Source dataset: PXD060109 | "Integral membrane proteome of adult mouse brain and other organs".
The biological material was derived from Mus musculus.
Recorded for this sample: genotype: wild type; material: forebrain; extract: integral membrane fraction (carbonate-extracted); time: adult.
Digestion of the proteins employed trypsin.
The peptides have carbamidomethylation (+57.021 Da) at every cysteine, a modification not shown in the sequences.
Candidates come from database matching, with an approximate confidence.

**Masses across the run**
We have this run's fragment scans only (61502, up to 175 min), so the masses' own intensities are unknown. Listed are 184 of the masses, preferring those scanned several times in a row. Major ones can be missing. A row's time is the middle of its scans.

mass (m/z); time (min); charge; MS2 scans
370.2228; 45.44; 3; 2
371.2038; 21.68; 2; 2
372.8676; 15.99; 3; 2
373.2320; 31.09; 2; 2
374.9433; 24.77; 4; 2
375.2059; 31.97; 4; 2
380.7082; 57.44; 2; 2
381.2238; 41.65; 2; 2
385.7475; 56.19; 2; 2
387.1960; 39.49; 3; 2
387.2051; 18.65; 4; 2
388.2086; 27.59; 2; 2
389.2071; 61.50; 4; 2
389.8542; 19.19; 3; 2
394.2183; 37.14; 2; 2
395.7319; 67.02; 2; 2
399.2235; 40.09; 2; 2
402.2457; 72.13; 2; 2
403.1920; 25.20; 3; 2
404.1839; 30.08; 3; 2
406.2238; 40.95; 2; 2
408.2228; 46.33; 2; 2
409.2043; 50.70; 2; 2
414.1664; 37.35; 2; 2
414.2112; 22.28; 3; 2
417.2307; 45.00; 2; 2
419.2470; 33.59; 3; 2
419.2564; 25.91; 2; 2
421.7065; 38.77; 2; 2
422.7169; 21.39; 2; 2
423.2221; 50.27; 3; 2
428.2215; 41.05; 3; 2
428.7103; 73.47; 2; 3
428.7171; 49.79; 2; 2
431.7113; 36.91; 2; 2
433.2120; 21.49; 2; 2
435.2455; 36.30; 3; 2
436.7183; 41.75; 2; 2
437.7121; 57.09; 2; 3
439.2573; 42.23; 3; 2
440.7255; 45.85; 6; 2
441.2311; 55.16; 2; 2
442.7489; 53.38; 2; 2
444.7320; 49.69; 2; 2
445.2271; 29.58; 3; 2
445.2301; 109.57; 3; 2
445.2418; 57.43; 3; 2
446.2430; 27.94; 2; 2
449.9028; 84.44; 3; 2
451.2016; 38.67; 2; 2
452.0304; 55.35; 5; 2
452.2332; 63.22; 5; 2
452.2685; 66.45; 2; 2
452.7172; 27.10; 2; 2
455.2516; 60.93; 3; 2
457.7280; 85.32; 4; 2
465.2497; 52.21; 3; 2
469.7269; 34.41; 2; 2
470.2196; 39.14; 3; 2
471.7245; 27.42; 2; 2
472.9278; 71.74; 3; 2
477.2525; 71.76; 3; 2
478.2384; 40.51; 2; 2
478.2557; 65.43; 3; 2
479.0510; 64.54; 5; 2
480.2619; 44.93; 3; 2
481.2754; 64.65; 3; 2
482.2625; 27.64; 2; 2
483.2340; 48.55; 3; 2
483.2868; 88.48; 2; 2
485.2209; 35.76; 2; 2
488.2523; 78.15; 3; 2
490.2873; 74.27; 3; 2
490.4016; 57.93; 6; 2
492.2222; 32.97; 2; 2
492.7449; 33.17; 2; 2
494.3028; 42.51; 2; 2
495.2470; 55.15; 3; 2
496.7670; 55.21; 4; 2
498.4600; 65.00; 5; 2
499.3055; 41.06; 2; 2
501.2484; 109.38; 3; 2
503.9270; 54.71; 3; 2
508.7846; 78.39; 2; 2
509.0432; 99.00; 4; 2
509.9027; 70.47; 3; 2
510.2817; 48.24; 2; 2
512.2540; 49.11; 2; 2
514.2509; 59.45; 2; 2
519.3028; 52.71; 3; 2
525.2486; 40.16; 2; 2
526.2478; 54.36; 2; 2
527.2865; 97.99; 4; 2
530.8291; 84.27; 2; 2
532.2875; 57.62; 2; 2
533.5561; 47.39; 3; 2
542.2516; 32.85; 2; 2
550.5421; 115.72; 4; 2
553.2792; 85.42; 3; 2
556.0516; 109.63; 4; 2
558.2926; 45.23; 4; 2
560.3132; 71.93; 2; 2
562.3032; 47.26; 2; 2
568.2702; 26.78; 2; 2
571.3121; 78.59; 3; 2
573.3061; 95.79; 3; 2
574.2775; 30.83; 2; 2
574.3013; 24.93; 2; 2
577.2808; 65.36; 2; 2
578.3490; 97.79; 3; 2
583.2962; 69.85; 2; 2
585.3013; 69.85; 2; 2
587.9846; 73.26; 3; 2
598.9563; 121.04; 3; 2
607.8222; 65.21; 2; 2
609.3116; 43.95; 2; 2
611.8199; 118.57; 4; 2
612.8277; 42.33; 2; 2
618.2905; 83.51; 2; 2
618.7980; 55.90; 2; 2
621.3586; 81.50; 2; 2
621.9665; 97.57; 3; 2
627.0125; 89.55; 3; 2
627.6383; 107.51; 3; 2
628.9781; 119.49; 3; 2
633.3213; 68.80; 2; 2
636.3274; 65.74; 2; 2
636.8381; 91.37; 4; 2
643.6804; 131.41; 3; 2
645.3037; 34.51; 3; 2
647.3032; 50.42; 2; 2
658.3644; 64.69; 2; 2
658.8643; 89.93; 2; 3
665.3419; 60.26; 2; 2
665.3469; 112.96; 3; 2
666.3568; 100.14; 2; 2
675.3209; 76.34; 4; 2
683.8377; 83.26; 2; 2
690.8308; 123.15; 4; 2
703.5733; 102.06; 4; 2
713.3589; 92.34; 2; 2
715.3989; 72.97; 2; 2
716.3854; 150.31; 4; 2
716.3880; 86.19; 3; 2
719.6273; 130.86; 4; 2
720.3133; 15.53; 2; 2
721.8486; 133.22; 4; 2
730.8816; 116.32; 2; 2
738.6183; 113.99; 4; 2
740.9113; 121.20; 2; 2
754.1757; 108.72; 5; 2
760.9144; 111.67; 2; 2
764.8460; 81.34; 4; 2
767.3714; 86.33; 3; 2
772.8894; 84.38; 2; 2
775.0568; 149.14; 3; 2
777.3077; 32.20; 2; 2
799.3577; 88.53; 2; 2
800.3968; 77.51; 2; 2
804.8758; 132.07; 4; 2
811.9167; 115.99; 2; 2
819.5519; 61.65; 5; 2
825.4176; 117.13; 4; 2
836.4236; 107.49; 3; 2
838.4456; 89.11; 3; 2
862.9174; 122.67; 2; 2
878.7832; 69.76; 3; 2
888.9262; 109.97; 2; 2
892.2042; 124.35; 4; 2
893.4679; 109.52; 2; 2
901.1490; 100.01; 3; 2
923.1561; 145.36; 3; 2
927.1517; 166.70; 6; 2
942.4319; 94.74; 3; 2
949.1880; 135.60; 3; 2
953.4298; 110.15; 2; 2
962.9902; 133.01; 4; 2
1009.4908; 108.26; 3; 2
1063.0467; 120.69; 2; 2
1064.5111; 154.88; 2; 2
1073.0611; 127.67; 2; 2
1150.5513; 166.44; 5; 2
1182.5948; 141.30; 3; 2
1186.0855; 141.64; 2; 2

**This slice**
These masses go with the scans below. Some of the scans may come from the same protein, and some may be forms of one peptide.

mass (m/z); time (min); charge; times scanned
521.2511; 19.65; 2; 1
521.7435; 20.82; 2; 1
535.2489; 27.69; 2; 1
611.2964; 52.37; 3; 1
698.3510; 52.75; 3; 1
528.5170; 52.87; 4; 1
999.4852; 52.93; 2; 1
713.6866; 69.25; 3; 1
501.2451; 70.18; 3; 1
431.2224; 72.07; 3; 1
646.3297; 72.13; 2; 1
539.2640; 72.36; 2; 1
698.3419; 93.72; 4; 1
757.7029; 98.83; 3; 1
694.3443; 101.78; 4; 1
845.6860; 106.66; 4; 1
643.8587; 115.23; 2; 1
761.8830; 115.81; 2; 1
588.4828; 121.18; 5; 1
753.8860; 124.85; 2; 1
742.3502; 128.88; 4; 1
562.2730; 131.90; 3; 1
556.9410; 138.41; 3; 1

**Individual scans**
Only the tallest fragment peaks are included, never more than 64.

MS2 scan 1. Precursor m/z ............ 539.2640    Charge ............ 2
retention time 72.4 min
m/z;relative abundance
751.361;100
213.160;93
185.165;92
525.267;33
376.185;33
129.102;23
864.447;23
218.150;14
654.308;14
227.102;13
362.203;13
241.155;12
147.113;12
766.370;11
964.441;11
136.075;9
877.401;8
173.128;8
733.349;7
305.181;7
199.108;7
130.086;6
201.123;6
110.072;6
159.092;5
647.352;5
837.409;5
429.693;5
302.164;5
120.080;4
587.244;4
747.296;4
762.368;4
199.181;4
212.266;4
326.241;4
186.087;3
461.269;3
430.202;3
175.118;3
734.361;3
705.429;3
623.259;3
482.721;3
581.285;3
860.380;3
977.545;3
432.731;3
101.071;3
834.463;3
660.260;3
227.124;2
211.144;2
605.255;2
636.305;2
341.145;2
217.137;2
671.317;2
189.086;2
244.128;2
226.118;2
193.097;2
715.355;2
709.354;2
Identified fragments: y(1) +K at 147.113, y(2) +A at 218.150, y(4) +KD at 461.269, y(5) +W at 647.352, y(6) +D at 762.368, y(7) +D at 877.401, y(8) +S at 964.441, y(8)^2 at 482.721, b(2) +LS at 201.123, b(7) at 860.380, y(1)-18 at 129.102, y(1)-17 at 130.086, y(7)-18^2 at 430.202, a(2) at 173.128, imm W at 159.092
Top candidate: LSDDWKDAK (90%)

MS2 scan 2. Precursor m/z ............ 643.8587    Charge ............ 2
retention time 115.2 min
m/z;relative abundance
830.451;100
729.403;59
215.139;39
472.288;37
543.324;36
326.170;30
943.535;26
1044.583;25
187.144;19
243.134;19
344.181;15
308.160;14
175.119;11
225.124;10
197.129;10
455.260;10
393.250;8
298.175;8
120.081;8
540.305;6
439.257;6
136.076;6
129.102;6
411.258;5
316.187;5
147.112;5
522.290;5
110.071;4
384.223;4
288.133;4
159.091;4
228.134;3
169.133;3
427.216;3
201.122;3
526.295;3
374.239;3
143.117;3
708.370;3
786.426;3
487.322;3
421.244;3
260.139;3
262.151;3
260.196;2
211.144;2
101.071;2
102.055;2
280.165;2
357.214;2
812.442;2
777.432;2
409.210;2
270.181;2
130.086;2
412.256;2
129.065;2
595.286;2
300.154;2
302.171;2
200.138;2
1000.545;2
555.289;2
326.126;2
Identified fragments: y(1) +R at 175.119, y(2) +S at 262.151, y(4) +PL at 472.288, y(5) +A at 543.324, y(6) +W at 729.403, y(7) +T at 830.451, y(8) +I at 943.535, y(9) +T at 1044.583, b(2) +EL at 243.134, b(3) +T at 344.181, y(4)-17 at 455.260, y(5)-17 at 526.295, y(7)-18 at 812.442, b(2)-18 at 225.124, b(3)-18 at 326.170, b(4)-18 at 439.257, b(5)-18 at 540.305, a(1) at 102.055, a(2) at 215.139, a(3) at 316.187, LS internal at 201.122, PL internal at 211.144, TW-28 internal at 260.139, PLS-18 internal at 280.165, TW internal at 288.133, PLS internal at 298.175, imm W at 159.091
Top candidate: ELTITWAPLSR (99%)

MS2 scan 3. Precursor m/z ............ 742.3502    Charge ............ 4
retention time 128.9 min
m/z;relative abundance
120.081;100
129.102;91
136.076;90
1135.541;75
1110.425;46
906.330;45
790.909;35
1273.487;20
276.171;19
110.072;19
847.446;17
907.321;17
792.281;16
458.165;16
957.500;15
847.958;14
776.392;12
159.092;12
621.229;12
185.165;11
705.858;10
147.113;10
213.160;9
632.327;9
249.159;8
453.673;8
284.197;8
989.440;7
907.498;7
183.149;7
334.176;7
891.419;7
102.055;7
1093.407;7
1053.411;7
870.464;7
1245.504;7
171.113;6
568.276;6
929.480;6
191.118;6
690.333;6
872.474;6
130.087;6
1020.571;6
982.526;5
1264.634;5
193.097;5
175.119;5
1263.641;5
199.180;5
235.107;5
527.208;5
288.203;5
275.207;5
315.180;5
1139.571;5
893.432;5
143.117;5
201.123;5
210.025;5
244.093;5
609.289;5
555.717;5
Identified fragments: y(1) +K at 147.113, y(2) +K at 275.207, y(6) at 776.392, y(7) +D at 891.419, y(9) +PF at 1135.541, y(9)^2 at 568.276, y(10) +K at 1263.641, y(10)^2 at 632.327, y(11)^2 +F at 705.858, y(13)^2 +VA at 790.909, y(14)^2 +I at 847.446, y(16)^2 +GY at 957.500, b(3) +(+27.99)-EYH at 458.165, b(4) +Y at 621.229, b(7) +GNN at 906.330, b(7)^2 at 453.673, b(8) +F at 1053.411, b(8)^2 at 527.208, b(9) +G at 1110.425, b(9)^2 at 555.717, b(10) +Y at 1273.487, y(1)-18 at 129.102, y(1)-17 at 130.087, b(9)-17 at 1093.407, VA-28 internal at 143.117, VA internal at 171.113, IV-28 internal at 185.165, IV internal at 213.160, FK internal at 276.171, IVA internal at 284.197, WK internal at 315.180, GYI internal at 334.176, imm E at 102.055, imm H at 110.072, imm F at 120.081, imm Y at 136.076, imm W at 159.092, y(10) M+1 at 1264.634
Top candidate: (+27.99)-EYHYGNNFGYIVAFKPFDGEEWKK (85%); else none of these (15%)

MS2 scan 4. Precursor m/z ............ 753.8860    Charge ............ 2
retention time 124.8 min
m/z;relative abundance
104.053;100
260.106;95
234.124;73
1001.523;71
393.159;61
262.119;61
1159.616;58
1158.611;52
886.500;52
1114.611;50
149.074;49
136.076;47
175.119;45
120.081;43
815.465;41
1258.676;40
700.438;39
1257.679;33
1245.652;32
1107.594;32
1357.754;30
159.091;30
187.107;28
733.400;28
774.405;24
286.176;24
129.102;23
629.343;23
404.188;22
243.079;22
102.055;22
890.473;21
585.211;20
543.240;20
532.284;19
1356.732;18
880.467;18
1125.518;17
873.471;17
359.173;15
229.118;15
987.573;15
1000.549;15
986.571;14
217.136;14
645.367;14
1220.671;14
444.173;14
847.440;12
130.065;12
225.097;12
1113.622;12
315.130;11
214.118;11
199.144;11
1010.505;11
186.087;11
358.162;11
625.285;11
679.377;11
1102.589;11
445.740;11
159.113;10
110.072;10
Identified fragments: y(1) +R at 175.119, y(6) at 700.438, y(7) +N(+0.98) at 815.465, y(8) +A at 886.500, y(9) +D at 1001.523, y(10) +L at 1114.611, y(11) +M at 1245.652, b(2) +NF at 262.119, b(3) +M at 393.159, a(2) at 234.124, imm E at 102.055, imm M at 104.053, imm F at 120.081
Top candidate: NFMLDAN(+0.98)GELLIR (99%)

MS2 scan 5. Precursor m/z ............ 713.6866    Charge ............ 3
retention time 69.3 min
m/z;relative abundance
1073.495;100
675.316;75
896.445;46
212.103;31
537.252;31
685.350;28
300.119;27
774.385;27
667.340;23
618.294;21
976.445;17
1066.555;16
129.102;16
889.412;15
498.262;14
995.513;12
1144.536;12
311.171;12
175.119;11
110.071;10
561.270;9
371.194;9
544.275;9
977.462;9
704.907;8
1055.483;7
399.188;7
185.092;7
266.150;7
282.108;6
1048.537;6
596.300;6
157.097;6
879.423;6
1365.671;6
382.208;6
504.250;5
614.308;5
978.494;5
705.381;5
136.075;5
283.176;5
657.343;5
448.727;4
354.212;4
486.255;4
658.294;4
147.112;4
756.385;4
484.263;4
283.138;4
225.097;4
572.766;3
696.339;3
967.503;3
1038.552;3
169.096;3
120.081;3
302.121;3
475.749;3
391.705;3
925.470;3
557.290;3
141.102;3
Identified fragments: y(1) +R at 175.119, y(5) at 504.250, y(6) +G at 561.270, y(7) +G at 618.294, y(8) +G at 675.316, y(9) +V at 774.385, y(10) +D at 889.412, y(11) +S at 976.445, y(12) +P at 1073.495, y(12)^2 at 537.252, y(13) +A at 1144.536, y(13)^2 at 572.766, b(4) at 486.255, b(6) +GA at 614.308, b(7) +A at 685.350, b(8)^2 +P at 391.705, b(9) +N at 896.445, b(9)^2 at 448.727, b(10) +V at 995.513, b(10)^2 at 498.262, b(11) +A at 1066.555, b(14) +PSD at 1365.671, y(8)-17 at 658.294, y(12)-18 at 1055.483, b(6)-18 at 596.300, b(7)-18 at 667.340, b(9)-17 at 879.423, b(10)-17 at 978.494, b(11)-18 at 1048.537, a(11) at 1038.552, VG-28 internal at 129.102, AP-28 internal at 141.102, VG internal at 157.097, AP internal at 169.096, PS internal at 185.092, PN internal at 212.103, PSD-18 internal at 282.108, APN internal at 283.138, PSD internal at 300.119, PNV internal at 311.171, APNV internal at 382.208, PSDV internal at 399.188
Top candidate: (+27.99)-IKTDGAAPNVAPSDVGGGGGTNR (85%); else none of these (15%)

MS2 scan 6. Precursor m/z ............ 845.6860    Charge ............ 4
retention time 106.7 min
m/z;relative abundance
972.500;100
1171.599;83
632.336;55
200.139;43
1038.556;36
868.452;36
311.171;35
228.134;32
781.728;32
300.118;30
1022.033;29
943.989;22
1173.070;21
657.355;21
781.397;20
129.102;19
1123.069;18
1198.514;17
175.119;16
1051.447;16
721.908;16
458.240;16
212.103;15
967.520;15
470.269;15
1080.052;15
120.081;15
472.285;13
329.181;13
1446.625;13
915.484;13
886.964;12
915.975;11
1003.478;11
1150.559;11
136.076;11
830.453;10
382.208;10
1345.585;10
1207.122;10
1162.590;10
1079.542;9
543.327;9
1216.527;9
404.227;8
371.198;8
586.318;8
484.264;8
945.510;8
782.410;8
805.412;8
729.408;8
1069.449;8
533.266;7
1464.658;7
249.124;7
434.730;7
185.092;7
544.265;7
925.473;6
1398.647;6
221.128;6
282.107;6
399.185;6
Relative to scan 2, this peptide measures about 2093.01 Da heavier. Recurring here: that scan's y(1), y(4), y(5), y(6) and y(7).
Identified fragments: y(1) +R at 175.119, y(4) +PLS at 472.285, y(5) +A at 543.327, y(6) +W at 729.408, y(7) +T at 830.453, y(12)^2 at 721.908, y(16)^2 at 886.964, y(17)^2 +G at 915.484, y(18)^2 +G at 943.989, y(19)^2 +G at 972.500, y(20)^2 +V at 1022.033, y(21)^2 +D at 1079.542, y(22)^2 +S at 1123.069, y(23)^2 +P at 1171.599, y(23)^3 at 781.397, b(6) at 586.318, b(7) +A at 657.355, b(7)^2 at 329.181, b(9) +PN at 868.452, b(9)^2 at 434.730, b(10) +V at 967.520, b(10)^2 at 484.264, b(11) +A at 1038.556, y(4)-17^2 at 228.134, y(23)-18^2 at 1162.590, PS internal at 185.092, PN internal at 212.103, PSD-18 internal at 282.107, PSD internal at 300.118, PNV internal at 311.171, APNV internal at 382.208, PSDV internal at 399.185, y(23)^3 M+1 at 781.728, y(21)^2 M+1 at 1080.052
Top candidate: IKTDGAAPNVAPSDVGGGGGTN(+0.98)RELTITWAPLSR (95%)

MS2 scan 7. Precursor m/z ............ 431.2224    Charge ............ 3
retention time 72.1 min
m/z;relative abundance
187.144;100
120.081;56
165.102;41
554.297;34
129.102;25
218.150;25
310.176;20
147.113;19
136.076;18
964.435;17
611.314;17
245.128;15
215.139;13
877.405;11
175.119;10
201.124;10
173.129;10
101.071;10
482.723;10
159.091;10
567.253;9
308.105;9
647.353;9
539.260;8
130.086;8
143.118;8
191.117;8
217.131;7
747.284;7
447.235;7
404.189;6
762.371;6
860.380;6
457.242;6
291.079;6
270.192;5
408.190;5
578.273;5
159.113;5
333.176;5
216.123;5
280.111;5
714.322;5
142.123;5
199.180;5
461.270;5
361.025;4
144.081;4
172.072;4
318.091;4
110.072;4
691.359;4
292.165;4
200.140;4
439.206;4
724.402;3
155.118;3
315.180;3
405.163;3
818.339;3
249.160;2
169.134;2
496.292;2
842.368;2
Relative to scan 1, this peptide measures about 214.13 Da heavier. Recurring here: scan 1's y(1), y(2), y(4), y(5), y(6), y(7), y(8) and y(8)^2.
Identified fragments: y(1) +K at 147.113, y(2) +A at 218.150, y(3) +D at 333.176, y(4) +K at 461.270, y(5) +W at 647.353, y(6) +D at 762.371, y(7) +D at 877.405, y(7)^2 at 439.206, y(8) +S at 964.435, y(8)^2 at 482.723, y(9)^2 +L at 539.260, b(2) +TI at 215.139, y(1)-18 at 129.102, y(1)-17 at 130.086, y(2)-18 at 200.140, y(2)-17 at 201.124, y(7)-17 at 860.380, a(2) at 187.144, SDD internal at 318.091, imm W at 159.091
Top candidate: TILSDDWKDAK (99%)

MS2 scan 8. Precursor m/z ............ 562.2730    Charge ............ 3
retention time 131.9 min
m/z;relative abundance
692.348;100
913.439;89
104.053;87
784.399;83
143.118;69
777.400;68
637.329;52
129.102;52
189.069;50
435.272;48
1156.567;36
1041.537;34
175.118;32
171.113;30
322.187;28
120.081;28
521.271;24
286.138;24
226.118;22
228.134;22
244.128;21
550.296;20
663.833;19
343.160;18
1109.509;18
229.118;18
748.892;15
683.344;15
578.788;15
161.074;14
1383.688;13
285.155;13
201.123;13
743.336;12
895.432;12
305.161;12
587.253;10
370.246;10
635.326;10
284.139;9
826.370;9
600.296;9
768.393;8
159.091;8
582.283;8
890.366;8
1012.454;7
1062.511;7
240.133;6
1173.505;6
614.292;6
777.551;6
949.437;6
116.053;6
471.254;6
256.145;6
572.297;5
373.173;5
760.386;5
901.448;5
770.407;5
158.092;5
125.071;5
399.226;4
Identified fragments: y(1) +R at 175.118, y(2) +F at 322.187, y(3)^2 +E at 226.118, y(4) +Y at 614.292, y(5) +E at 743.336, y(6) +M(+15.99) at 890.366, y(8) +PW at 1173.505, y(8)^2 at 587.253, b(2) +AV at 171.113, b(3) +D at 286.138, b(4) +L at 399.226, y(1)-17 at 158.092, y(2)-17 at 305.161, y(6)-64 at 826.370, y(7)-64 at 1012.454, y(8)-64 at 1109.509, a(2) at 143.118, imm M at 104.053, imm F at 120.081, imm W at 159.091
Top candidate: AVDLIPWM(+15.99)EYEFR (99%)

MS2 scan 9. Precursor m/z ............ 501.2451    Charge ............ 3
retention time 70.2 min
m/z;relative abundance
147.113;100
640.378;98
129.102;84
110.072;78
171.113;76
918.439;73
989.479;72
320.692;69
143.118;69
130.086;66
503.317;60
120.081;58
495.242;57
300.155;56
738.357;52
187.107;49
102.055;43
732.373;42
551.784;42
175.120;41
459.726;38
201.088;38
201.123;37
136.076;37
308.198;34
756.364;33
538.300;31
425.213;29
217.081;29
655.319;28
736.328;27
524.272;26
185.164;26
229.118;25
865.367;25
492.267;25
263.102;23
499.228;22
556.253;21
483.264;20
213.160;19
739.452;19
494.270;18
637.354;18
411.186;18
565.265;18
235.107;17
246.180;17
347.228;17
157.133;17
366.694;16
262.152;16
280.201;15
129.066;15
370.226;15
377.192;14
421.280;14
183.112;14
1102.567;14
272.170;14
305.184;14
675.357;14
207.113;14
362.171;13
Identified fragments: y(1) +K at 147.113, y(3) +SA at 305.184, y(5) +ME at 565.265, y(7) +GN at 736.328, y(8) +E at 865.367, b(2) +TD at 217.081, b(4) +PP at 411.186, b(5) +I at 524.272, b(6) +I at 637.354, y(1)-18 at 129.102, y(1)-17 at 130.086, y(2)-17 at 201.123, precursor-18^3 at 495.242, imm E at 102.055
Top candidate: TDPPIIEGNMESAK (99%)
Probably co-isolated: VAEVLAGEGHLYSR, 3+, precursor 500.93. Ions: b(2) at 171.113, y(1) at 175.120, y(2) at 262.152, b(3) at 300.155, y(3) at 425.213, y(4) at 538.300, y(5) at 675.357, y(6) at 732.373, y(8) at 918.439, y(9) at 989.479, y(10) at 1102.567

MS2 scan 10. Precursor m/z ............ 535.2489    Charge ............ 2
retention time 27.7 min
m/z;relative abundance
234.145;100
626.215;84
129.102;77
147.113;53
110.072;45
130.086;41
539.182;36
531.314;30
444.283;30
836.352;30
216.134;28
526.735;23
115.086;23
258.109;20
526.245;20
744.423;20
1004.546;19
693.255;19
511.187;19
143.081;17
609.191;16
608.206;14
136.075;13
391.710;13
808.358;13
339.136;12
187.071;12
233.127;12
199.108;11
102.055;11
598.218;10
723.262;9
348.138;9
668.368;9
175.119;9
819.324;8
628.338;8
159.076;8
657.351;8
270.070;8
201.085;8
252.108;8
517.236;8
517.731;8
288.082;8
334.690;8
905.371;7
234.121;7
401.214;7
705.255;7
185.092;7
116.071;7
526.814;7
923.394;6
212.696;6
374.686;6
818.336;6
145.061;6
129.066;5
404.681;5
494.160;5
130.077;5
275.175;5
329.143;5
Identified fragments: y(1) +K at 147.113, y(2) +S at 234.145, y(4) +PI at 444.283, y(5) +S at 531.314, y(6) +H at 668.368, y(6)^2 at 334.690, y(7)^2 +N at 391.710, b(3) +(+27.99)-GSD at 288.082, b(5) +NH at 539.182, b(6) +S at 626.215, b(7) +P at 723.262, b(8) +I at 836.352, b(9) +S at 923.394, y(1)-18 at 129.102, y(1)-17 at 130.086, y(2)-18 at 216.134, b(3)-18 at 270.070, b(6)-18 at 608.206, b(6)-17 at 609.191, b(7)-18 at 705.255, b(8)-18 at 818.336, b(8)-17 at 819.324, b(9)-18 at 905.371, a(2) at 145.061, a(5) at 511.187, a(6) at 598.218, a(8) at 808.358, precursor-18^2 at 526.245, precursor-17^2 at 526.735, SP internal at 185.092, NH internal at 252.108, imm H at 110.072
Top candidate: (+27.99)-GSDNHSPISK (55%); else GS(+27.99)DNHSPISK (15%); else none of these (30%)
The peaks do not settle the modification site.

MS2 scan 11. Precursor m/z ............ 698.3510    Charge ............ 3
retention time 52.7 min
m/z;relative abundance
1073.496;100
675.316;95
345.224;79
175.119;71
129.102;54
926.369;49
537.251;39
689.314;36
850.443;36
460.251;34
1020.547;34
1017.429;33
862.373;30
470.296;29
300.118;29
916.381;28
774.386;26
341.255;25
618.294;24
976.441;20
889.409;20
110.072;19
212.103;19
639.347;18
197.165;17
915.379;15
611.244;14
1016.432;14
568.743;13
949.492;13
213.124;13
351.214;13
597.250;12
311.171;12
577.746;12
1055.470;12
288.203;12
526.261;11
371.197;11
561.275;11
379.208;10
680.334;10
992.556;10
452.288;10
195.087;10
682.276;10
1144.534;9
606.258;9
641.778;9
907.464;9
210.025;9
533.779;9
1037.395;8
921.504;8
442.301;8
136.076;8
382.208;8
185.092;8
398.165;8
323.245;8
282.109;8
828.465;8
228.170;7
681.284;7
Identified fragments: y(1) +R at 175.119, y(6) at 561.275, y(7) +G at 618.294, y(8) +G at 675.316, y(9) +V at 774.386, y(10) +D at 889.409, y(11) +S at 976.441, y(12) +P at 1073.496, y(12)^2 at 537.251, y(13) +A at 1144.534, b(7) at 639.347, b(9) +PN at 850.443, b(11) +VA at 1020.547, b(7)-18^2 at 311.171, a(11) at 992.556, PSD-18 internal at 282.109, PSD internal at 300.118, APNV internal at 382.208
Top candidate: IKTD(-18.01)GAAPNVAPSDVGGGGGTNR (45%); else IKT(-18.01)DGAAPNVAPSDVGGGGGTNR (40%); else none of these (15%)
The peaks do not settle the modification site.

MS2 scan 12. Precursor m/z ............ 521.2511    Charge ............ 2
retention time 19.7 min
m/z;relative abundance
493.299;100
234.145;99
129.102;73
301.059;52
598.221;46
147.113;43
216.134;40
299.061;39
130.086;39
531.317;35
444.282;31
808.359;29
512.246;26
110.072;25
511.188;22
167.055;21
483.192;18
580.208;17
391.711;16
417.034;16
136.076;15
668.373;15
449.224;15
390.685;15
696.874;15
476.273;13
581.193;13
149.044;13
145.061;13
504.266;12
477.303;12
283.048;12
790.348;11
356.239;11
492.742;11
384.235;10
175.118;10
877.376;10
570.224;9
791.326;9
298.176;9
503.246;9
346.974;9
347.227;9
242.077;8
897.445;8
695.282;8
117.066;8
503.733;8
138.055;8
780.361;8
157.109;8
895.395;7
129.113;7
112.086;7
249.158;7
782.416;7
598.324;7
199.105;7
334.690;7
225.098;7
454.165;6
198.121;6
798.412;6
Identified fragments: y(1) +K at 147.113, y(2) +S at 234.145, y(3) +I at 347.227, y(4) +P at 444.282, y(5) +S at 531.317, y(6) +H at 668.373, y(6)^2 at 334.690, y(7) +N at 782.416, y(7)^2 at 391.711, y(8) +D at 897.445, y(8)^2 at 449.224, y(9)^2 +S at 492.742, b(2) +GS at 145.061, b(5) +DNH at 511.188, b(6) +S at 598.221, b(7) +P at 695.282, b(8) +I at 808.359, b(9) +S at 895.395, y(1)-18 at 129.102, y(1)-17 at 130.086, y(2)-18 at 216.134, b(3)-18 at 242.077, b(6)-18 at 580.208, b(6)-17 at 581.193, b(8)-18 at 790.348, b(8)-17 at 791.326, b(9)-18 at 877.376, a(2) at 117.066, a(5) at 483.192, a(6) at 570.224, a(8) at 780.361, precursor-18^2 at 512.246, HS internal at 225.098, SPI internal at 298.176, SDNH internal at 454.165, imm H at 110.072
Top candidate: GSDNHSPISK (99%)

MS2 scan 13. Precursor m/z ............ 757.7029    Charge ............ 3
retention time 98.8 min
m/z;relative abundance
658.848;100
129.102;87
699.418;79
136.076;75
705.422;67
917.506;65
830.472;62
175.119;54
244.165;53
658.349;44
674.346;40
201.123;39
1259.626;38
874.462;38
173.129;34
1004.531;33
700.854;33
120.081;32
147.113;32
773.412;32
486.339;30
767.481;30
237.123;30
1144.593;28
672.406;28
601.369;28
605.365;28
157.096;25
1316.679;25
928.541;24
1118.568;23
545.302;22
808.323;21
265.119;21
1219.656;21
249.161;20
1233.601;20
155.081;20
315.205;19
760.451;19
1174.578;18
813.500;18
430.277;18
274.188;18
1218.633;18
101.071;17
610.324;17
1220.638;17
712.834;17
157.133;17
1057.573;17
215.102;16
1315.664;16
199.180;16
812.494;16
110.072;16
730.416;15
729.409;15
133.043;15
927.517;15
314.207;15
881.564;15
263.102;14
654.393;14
Identified fragments: y(1) +R at 175.119, y(2) +V at 274.188, y(4) +LV at 486.339, y(5) +D at 601.369, y(6) +A at 672.406, y(8) +AS at 830.472, y(9) +S at 917.506, y(10) +S at 1004.531, y(11) +N at 1118.568, y(12) +D at 1233.601, b(2) +YT at 265.119, y(6)-18 at 654.393, y(13)-17 at 1315.664, b(7)-18 at 808.323, a(2) at 237.123, TIV internal at 314.207, imm Q at 101.071, imm C(cam) at 133.043, imm Y at 136.076
Top candidate: YTCTAQTIVDNSSASADLVVR (99%)

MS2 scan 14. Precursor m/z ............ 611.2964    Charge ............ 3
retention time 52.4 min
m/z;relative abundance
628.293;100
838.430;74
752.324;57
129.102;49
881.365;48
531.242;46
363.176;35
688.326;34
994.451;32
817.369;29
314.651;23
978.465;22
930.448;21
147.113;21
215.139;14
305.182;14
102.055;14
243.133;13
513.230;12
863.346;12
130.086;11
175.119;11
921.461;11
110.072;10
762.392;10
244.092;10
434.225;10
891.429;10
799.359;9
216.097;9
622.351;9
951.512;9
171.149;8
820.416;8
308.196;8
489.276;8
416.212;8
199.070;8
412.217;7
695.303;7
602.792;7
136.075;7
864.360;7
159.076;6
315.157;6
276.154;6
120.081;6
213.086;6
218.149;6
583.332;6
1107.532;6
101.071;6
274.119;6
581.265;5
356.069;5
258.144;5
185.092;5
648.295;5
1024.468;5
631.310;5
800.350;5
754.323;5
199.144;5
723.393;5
Identified fragments: y(1) +K at 147.113, y(2) +A at 218.149, y(3) +S at 305.182, y(4) +E at 434.225, y(5) +M(+15.99) at 581.265, y(6) +N at 695.303, y(7) +G at 752.324, y(8) +E at 881.365, y(9) +I at 994.451, y(10) +I at 1107.532, y(11)^2 +P at 602.792, b(4) at 416.212, b(5) +D at 531.242, b(6) +P at 628.293, b(6)^2 at 314.651, b(7)^2 +P at 363.176, b(8) +I at 838.430, b(9) +I at 951.512, y(1)-18 at 129.102, y(1)-17 at 130.086, y(7)-64 at 688.326, y(8)-64 at 817.369, y(9)-64 at 930.448, b(5)-18 at 513.230, b(8)-18 at 820.416, b(15)-17^2 at 799.359, a(2) at 159.076, DP-28 internal at 185.092, DP internal at 213.086, IE-28 internal at 215.139, IE internal at 243.133, PPI internal at 308.196, imm E at 102.055
Top candidate: DAKTDPPIIEGNM(+15.99)ESAK (99%)

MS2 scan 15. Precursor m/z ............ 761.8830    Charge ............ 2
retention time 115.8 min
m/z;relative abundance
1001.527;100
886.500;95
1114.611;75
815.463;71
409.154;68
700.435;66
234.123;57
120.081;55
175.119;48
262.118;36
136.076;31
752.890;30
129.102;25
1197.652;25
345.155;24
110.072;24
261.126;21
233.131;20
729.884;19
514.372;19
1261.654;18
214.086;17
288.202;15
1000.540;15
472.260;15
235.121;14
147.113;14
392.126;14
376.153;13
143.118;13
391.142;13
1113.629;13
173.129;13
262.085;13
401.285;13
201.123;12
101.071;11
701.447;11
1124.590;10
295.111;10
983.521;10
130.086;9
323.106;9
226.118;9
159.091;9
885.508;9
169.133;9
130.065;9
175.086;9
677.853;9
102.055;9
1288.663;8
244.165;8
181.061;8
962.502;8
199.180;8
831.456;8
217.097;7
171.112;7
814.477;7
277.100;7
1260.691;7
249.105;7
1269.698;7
Compared with scan 4, this peptide measures about 15.99 Da heavier. The peaks in common include scan 4's b(2), y(1), y(6), y(7), y(8), y(9) and y(10). Moved by the same mass: scan 4's b(3) to 409.154, y(11) to 1261.654.
Identified fragments: y(1) +R at 175.119, y(2) +I at 288.202, y(3) +L at 401.285, y(4) +L at 514.372, y(6) +GE at 700.435, y(7) +N(+0.98) at 815.463, y(8) +A at 886.500, y(9) +D at 1001.527, y(10) +L at 1114.611, y(11) +M(+15.99) at 1261.654, b(2) +NF at 262.118, b(3) +M(+15.99) at 409.154, y(9)-18 at 983.521, y(11)-64 at 1197.652, b(3)-64 at 345.155, b(3)-18 at 391.142, b(3)-17 at 392.126, a(2) at 234.123, precursor-64^2 at 729.884, M(+15.99)L-28 internal at 233.131, M(+15.99)L internal at 261.126, FM(+15.99) internal at 295.111, M(+15.99)LD internal at 376.153, imm E at 102.055, imm F at 120.081
Top candidate: NFM(+15.99)LDAN(+0.98)GELLIR (99%)

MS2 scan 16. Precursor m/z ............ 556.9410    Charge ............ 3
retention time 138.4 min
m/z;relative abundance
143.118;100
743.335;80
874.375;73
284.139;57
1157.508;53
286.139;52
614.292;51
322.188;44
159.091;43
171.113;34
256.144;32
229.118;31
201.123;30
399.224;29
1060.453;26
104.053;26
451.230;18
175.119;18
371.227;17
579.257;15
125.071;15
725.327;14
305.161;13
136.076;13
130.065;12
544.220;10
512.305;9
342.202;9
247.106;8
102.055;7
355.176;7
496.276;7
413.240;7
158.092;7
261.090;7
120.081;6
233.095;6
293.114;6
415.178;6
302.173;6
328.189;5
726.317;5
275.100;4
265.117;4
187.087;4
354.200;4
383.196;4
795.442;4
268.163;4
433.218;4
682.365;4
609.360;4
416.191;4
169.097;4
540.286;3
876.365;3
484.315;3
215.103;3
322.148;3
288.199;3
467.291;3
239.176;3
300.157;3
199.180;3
Relative to scan 8, the neutral mass is about 16.00 Da lighter. The peaks in common include scan 8's b(2), b(3), b(4), y(1), y(2), y(4) and y(5). Shifted by that mass, divided by the ion's charge: scan 8's y(6) to 874.375, y(8) to 1157.508, y(8)^2 to 579.257.
Identified fragments: y(1) +R at 175.119, y(2) +F at 322.188, y(3) +E at 451.230, y(4) +Y at 614.292, y(5) +E at 743.335, y(6) +M at 874.375, y(7) +W at 1060.453, y(8) +P at 1157.508, y(8)^2 at 579.257, b(2) +AV at 171.113, b(3) +D at 286.139, b(4) +L at 399.224, b(5) +I at 512.305, b(6) +P at 609.360, b(7) +W at 795.442, y(1)-17 at 158.092, y(2)-17 at 305.161, y(3)-18 at 433.218, y(5)-18 at 725.327, a(2) at 143.118, a(4) at 371.227, a(5) at 484.315, DL-28 internal at 201.123, VD internal at 215.103, DL internal at 229.118, ME-28 internal at 233.095, PW-28 internal at 256.144, ME internal at 261.090, EY-28 internal at 265.117, EY-18 internal at 275.100, PW internal at 284.139, EY internal at 293.114, VDL internal at 328.189, DLI internal at 342.202, PWM internal at 415.178, PWME internal at 544.220, imm E at 102.055, imm M at 104.053, imm F at 120.081, imm Y at 136.076, imm W at 159.091
Top candidate: AVDLIPWMEYEFR (99%)

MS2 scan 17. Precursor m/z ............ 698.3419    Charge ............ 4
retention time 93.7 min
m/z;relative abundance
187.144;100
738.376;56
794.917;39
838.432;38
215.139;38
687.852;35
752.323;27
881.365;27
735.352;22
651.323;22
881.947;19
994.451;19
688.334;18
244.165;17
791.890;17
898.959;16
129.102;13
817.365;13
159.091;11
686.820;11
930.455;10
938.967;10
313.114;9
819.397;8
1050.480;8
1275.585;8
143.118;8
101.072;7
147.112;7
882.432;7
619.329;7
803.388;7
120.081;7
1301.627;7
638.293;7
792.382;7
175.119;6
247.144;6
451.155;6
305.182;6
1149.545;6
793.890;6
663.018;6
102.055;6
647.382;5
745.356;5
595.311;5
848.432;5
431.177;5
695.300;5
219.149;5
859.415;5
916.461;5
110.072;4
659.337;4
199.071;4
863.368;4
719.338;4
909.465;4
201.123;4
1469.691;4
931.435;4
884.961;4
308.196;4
Relative to scan 14, this peptide measures about 958.47 Da heavier. Recurring here: scan 14's y(1), y(3), y(6), y(7), y(8) and y(9). Moved by the same mass, divided by the ion's charge: scan 14's b(6)^2 to 793.890 (b(14)^2 here).
Identified fragments: y(1) +K at 147.112, y(3) +SA at 305.182, y(6) +NM(+15.99)E at 695.300, y(7) +G at 752.323, y(8) +E at 881.365, y(9) +I at 994.451, y(12) +PPI at 1301.627, y(12)^2 at 651.323, y(23)^3 at 859.415, b(2) +TI at 215.139, b(12)^2 at 687.852, b(13)^2 +D at 745.356, b(14)^2 +P at 793.890, b(16)^2 +PI at 898.959, y(1)-18 at 129.102, y(2)-17 at 201.123, y(8)-64 at 817.365, y(8)-18 at 863.368, y(9)-64 at 930.455, a(2) at 187.144, PPI internal at 308.196, LSDD internal at 431.177, imm E at 102.055, imm W at 159.091
Top candidate: TILSDDWKDAKTDPPIIEGNM(+15.99)ESAK (90%)

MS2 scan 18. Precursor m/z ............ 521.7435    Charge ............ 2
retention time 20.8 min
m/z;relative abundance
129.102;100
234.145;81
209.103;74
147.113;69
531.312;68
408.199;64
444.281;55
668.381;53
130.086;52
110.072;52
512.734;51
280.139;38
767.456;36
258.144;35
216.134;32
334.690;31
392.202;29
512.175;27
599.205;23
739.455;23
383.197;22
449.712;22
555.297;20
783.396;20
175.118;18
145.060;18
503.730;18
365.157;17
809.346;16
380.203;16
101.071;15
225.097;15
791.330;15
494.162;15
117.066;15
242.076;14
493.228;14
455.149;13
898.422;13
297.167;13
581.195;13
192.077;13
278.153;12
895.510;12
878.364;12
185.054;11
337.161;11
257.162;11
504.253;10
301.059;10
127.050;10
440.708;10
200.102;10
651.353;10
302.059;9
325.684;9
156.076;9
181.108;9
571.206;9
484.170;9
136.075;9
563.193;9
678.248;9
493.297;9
Relative to scan 12, the neutral mass is about 0.98 Da heavier. Shared peaks include that scan's b(2), y(1), y(2), y(4), y(5), y(6) and y(6)^2. Shifted by that mass, divided by the ion's charge: scan 12's b(5) to 512.175, b(6) to 599.205, b(8) to 809.346, y(7) to 783.396, y(7)^2 to 392.202.
Identified fragments: y(1) +K at 147.113, y(2) +S at 234.145, y(4) +PI at 444.281, y(5) +S at 531.312, y(6) +H at 668.381, y(6)^2 at 334.690, y(7) +N(+0.98) at 783.396, y(7)^2 at 392.202, y(8) +D at 898.422, y(8)^2 at 449.712, y(9)^2 +S at 493.228, b(2) +GS at 145.060, b(5) +DN(+0.98)H at 512.175, b(6) +S at 599.205, b(8) +PI at 809.346, y(1)-18 at 129.102, y(1)-17 at 130.086, y(2)-18 at 216.134, y(6)-17 at 651.353, y(6)-18^2 at 325.684, y(7)-18^2 at 383.197, y(8)-18^2 at 440.708, b(2)-18 at 127.050, b(3)-18 at 242.076, b(5)-18 at 494.162, b(6)-18 at 581.195, b(7)-18 at 678.248, b(8)-18 at 791.330, b(9)-18 at 878.364, a(2) at 117.066, a(6) at 571.206, precursor-18^2 at 512.734, HS internal at 225.097, SDN(+0.98)H internal at 455.149, imm H at 110.072
Top candidate: GSDN(+0.98)HSPISK (99%)

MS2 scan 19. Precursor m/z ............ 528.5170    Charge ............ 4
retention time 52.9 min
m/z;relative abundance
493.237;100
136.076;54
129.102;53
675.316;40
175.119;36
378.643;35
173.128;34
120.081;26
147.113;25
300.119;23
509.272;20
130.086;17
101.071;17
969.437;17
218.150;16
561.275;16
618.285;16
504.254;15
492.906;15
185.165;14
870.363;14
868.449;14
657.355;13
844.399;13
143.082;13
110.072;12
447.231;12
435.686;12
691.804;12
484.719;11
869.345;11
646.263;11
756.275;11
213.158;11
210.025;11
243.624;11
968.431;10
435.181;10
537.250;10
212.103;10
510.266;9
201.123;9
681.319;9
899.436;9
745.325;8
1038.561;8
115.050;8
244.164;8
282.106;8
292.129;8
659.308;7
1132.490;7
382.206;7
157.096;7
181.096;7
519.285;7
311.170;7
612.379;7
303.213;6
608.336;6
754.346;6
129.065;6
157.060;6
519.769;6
Compared with scan 5, this peptide measures about 28.00 Da lighter. Recurring here: that scan's y(1), y(5), y(6), y(7), y(8) and y(12)^2. Shifted by that mass: that scan's b(7) to 657.355, b(9) to 868.449, b(11) to 1038.561.
Identified fragments: y(1) +R at 175.119, y(4) +GTN at 447.231, y(5) +G at 504.254, y(6) +G at 561.275, y(7) +G at 618.285, y(8) +G at 675.316, y(12)^2 at 537.250, b(7) at 657.355, b(9) +PN at 868.449, b(11) +VA at 1038.561, y(5)-18^2 at 243.624
Top candidate: IKTDGAAPNVAPSDVGGGGGTNR (90%)

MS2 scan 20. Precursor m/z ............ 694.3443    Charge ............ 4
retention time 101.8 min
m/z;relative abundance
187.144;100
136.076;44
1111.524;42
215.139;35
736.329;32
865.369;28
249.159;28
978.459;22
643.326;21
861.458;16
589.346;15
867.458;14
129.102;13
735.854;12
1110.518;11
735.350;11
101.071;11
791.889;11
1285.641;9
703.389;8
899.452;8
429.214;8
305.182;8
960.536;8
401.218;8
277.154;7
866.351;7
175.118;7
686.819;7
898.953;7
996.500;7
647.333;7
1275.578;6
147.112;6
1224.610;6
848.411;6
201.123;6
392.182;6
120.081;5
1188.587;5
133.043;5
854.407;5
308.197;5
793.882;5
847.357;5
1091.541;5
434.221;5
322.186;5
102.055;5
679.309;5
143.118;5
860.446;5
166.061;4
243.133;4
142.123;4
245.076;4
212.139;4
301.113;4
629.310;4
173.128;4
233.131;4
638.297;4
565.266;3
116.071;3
Against scan 17, this peptide measures about 15.99 Da lighter. The peaks in common include scan 17's b(2), b(14)^2, b(16)^2, y(1) and y(3). Shifted by that mass: scan 17's y(6) to 679.309, y(7) to 736.329, y(8) to 865.369, y(9) to 978.459, y(12) to 1285.641.
Identified fragments: y(1) +K at 147.112, y(3) +SA at 305.182, y(4) +E at 434.221, y(5) +M at 565.266, y(6) +N at 679.309, y(7) +G at 736.329, y(8) +E at 865.369, y(9) +I at 978.459, y(10) +I at 1091.541, y(11) +P at 1188.587, y(12) +P at 1285.641, y(12)^2 at 643.326, b(2) +TI at 215.139, b(14)^2 at 793.882, b(16)^2 +PI at 898.953, y(1)-18 at 129.102, y(2)-17 at 201.123, y(8)-18 at 847.357, y(17)-18^2 at 899.452, a(2) at 187.144, IE internal at 243.133, EGN internal at 301.113, PPI internal at 308.197, imm E at 102.055
Top candidate: TILSDDWKDAKTDPPIIEGNMESAK (99%)
Probably co-isolated: YLDEYNPGIFR, 2+, precursor 693.84. Ions: y(1) at 175.118, b(2) at 277.154, y(2) at 322.186, b(3) at 392.182, y(5) at 589.346, y(6) at 703.389, y(9) at 1110.518

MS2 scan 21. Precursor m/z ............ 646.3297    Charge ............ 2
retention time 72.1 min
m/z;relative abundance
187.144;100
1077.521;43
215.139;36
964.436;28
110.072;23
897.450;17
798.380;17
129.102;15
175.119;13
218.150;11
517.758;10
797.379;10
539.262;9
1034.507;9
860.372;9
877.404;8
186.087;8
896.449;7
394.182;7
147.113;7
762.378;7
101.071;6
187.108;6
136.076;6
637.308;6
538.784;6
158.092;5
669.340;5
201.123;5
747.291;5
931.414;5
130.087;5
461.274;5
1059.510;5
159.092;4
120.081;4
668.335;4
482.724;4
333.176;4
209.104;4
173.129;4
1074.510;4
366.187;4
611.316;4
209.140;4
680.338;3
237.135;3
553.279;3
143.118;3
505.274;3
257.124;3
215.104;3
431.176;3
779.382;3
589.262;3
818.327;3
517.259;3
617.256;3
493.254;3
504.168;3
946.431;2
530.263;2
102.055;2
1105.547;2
Same neutral mass as scan 7, at another charge and at about the same time. Recurring here: scan 7's y(2), y(3), y(4), y(6), y(7), y(8), y(8)^2 and y(9)^2.
Identified fragments: y(1) +K at 147.113, y(2) +A at 218.150, y(3) +D at 333.176, y(4) +K at 461.274, y(6) +DW at 762.378, y(7) +D at 877.404, y(8) +S at 964.436, y(8)^2 at 482.724, y(9) +L at 1077.521, y(9)^2 at 539.262, b(2) +TI at 215.139, b(9) at 1074.510, y(1)-18 at 129.102, y(1)-17 at 130.087, y(2)-17 at 201.123, y(7)-17 at 860.372, y(8)-18 at 946.431, y(9)-18 at 1059.510, y(9)-18^2 at 530.263, a(2) at 187.144, LSDD internal at 431.176, imm W at 159.092
Top candidate: TILSDDWKDAK (99%)

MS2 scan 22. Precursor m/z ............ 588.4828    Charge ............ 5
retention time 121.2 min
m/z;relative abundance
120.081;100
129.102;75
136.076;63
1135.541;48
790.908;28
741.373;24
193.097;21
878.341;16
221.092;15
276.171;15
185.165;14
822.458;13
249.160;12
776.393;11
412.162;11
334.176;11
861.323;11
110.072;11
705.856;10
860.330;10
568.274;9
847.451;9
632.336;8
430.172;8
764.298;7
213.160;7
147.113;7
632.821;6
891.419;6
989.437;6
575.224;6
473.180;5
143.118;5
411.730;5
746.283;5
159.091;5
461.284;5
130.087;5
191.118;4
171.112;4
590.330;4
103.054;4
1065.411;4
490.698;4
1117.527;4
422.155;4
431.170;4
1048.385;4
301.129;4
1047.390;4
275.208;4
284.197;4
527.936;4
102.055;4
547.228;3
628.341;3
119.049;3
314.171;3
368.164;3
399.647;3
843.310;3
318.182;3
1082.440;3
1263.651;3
Relative to scan 3, the neutral mass is about 27.99 Da lighter. Recurring here: that scan's y(2), y(6), y(7), y(9), y(9)^2, y(11)^2, y(13)^2 and y(14)^2. Shifted by that mass: that scan's b(3) to 430.172, b(7) to 878.341, b(9) to 1082.440.
Identified fragments: y(1) +K at 147.113, y(2) +K at 275.208, y(3) +W at 461.284, y(4) +E at 590.330, y(6) +GE at 776.393, y(7) +D at 891.419, y(9) +PF at 1135.541, y(9)^2 at 568.274, y(11)^2 +FK at 705.856, y(12)^2 +A at 741.373, y(13)^2 +V at 790.908, y(14)^2 +I at 847.451, b(3) +EYH at 430.172, b(6) +YGN at 764.298, b(7) +N at 878.341, b(9) +FG at 1082.440, y(1)-18 at 129.102, y(1)-17 at 130.087, y(9)-18 at 1117.527, b(3)-18 at 412.162, b(4)-18 at 575.224, b(6)-18 at 746.283, b(7)-18 at 860.330, b(7)-17 at 861.323, b(9)-17 at 1065.411, a(1) at 102.055, VA-28 internal at 143.118, VA internal at 171.112, IV-28 internal at 185.165, YG-28 internal at 193.097, IV internal at 213.160, YG internal at 221.092, FK internal at 276.171, IVA internal at 284.197, YH internal at 301.129, VAF internal at 318.182, GYI internal at 334.176, imm H at 110.072, imm F at 120.081, imm Y at 136.076, imm W at 159.091
Top candidate: EYHYGNNFGYIVAFKPFDGEEWKK (99%)

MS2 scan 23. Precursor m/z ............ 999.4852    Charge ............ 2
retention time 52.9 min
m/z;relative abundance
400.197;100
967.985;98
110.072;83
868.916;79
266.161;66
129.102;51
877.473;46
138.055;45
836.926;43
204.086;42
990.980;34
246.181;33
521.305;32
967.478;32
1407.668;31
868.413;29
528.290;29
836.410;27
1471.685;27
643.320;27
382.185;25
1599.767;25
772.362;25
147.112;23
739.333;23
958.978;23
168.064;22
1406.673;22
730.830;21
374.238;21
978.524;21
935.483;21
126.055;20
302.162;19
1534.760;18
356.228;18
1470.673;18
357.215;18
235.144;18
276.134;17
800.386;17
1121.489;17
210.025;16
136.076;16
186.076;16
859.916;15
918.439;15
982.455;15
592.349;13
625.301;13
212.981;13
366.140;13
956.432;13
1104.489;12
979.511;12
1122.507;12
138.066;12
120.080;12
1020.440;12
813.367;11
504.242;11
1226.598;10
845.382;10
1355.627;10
Identified fragments: y(1) +K at 147.112, y(2) +V at 246.181, y(3) +Q at 374.238, y(4) +F at 521.305, y(5) +A at 592.349, y(8) +PST at 877.473, y(9) +T at 978.524, y(11) +TM(+15.99) at 1226.598, y(13) +DE at 1470.673, y(15)^2 +HK at 868.413, b(3) +YVH at 400.197, b(4) +K at 528.290, b(5) +D at 643.320, b(6) +E at 772.362, b(8) +TM(+15.99) at 1020.440, b(9) +T at 1121.489, b(13)^2 at 739.333, y(1)-18 at 129.102, y(3)-18 at 356.228, y(3)-17 at 357.215, y(13)-64 at 1406.673, y(14)-64 at 1534.760, b(3)-18 at 382.185, b(5)-18 at 625.301, a(2) at 235.144, precursor-64^2 at 967.478, precursor-17^2 at 990.980, HK internal at 266.161, FQ internal at 276.134, PSTAF internal at 504.242, imm H at 110.072, imm F at 120.080, imm Y at 136.076, y(13)-64 M+1 at 1407.668, y(13) M+1 at 1471.685
Top candidate: YVHKDETM(+15.99)TPSTAFQVK (99%)

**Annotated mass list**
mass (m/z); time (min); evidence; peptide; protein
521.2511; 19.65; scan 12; GSDNHSPISK; Cntn1
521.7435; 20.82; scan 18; GSDN(+0.98)HSPISK; Cntn1
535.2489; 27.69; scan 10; (+27.99)-GSDNHSPISK (uncertain); Cntn1, if the peptide is right
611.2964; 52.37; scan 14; DAKTDPPIIEGNM(+15.99)ESAK; Cntn1
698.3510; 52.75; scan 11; IKTD(-18.01)GAAPNVAPSDVGGGGGTNR (site uncertain); Cntn1
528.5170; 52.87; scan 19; IKTDGAAPNVAPSDVGGGGGTNR; Cntn1
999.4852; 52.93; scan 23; YVHKDETM(+15.99)TPSTAFQVK; Cntn1
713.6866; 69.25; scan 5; (+27.99)-IKTDGAAPNVAPSDVGGGGGTNR; Cntn1
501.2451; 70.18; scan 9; TDPPIIEGNMESAK; Cntn1
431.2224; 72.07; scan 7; TILSDDWKDAK; Cntn1
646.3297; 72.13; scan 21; TILSDDWKDAK; Cntn1
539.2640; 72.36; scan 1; LSDDWKDAK; Cntn1
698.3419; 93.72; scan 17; TILSDDWKDAKTDPPIIEGNM(+15.99)ESAK; Cntn1
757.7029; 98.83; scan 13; YTCTAQTIVDNSSASADLVVR; Cntn1
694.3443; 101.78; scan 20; TILSDDWKDAKTDPPIIEGNMESAK; Cntn1
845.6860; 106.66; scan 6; IKTDGAAPNVAPSDVGGGGGTN(+0.98)RELTITWAPLSR; Cntn1
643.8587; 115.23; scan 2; ELTITWAPLSR; Cntn1
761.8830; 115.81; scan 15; NFM(+15.99)LDAN(+0.98)GELLIR; Cntn1
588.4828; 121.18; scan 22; EYHYGNNFGYIVAFKPFDGEEWKK; Cntn1
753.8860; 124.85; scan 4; NFMLDAN(+0.98)GELLIR; Cntn1
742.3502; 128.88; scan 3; (+27.99)-EYHYGNNFGYIVAFKPFDGEEWKK; Cntn1
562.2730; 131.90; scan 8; AVDLIPWM(+15.99)EYEFR; Cntn1
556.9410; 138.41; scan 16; AVDLIPWMEYEFR; Cntn1

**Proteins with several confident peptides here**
- Scans 1, 2, 3, 4, 5, 6, 7, 8, 9, 11, 12, 13, 14, 15, 16, 17, 18, 19, 20, 21, 22 and 23: 14 peptides of Contactin-1 (Cntn1, P12960). These scans cover residues 561-573, 583-603, 629-638, 645-682, 701-758 and 769-785 of its 1020 residues. Scan 10 may belong here too.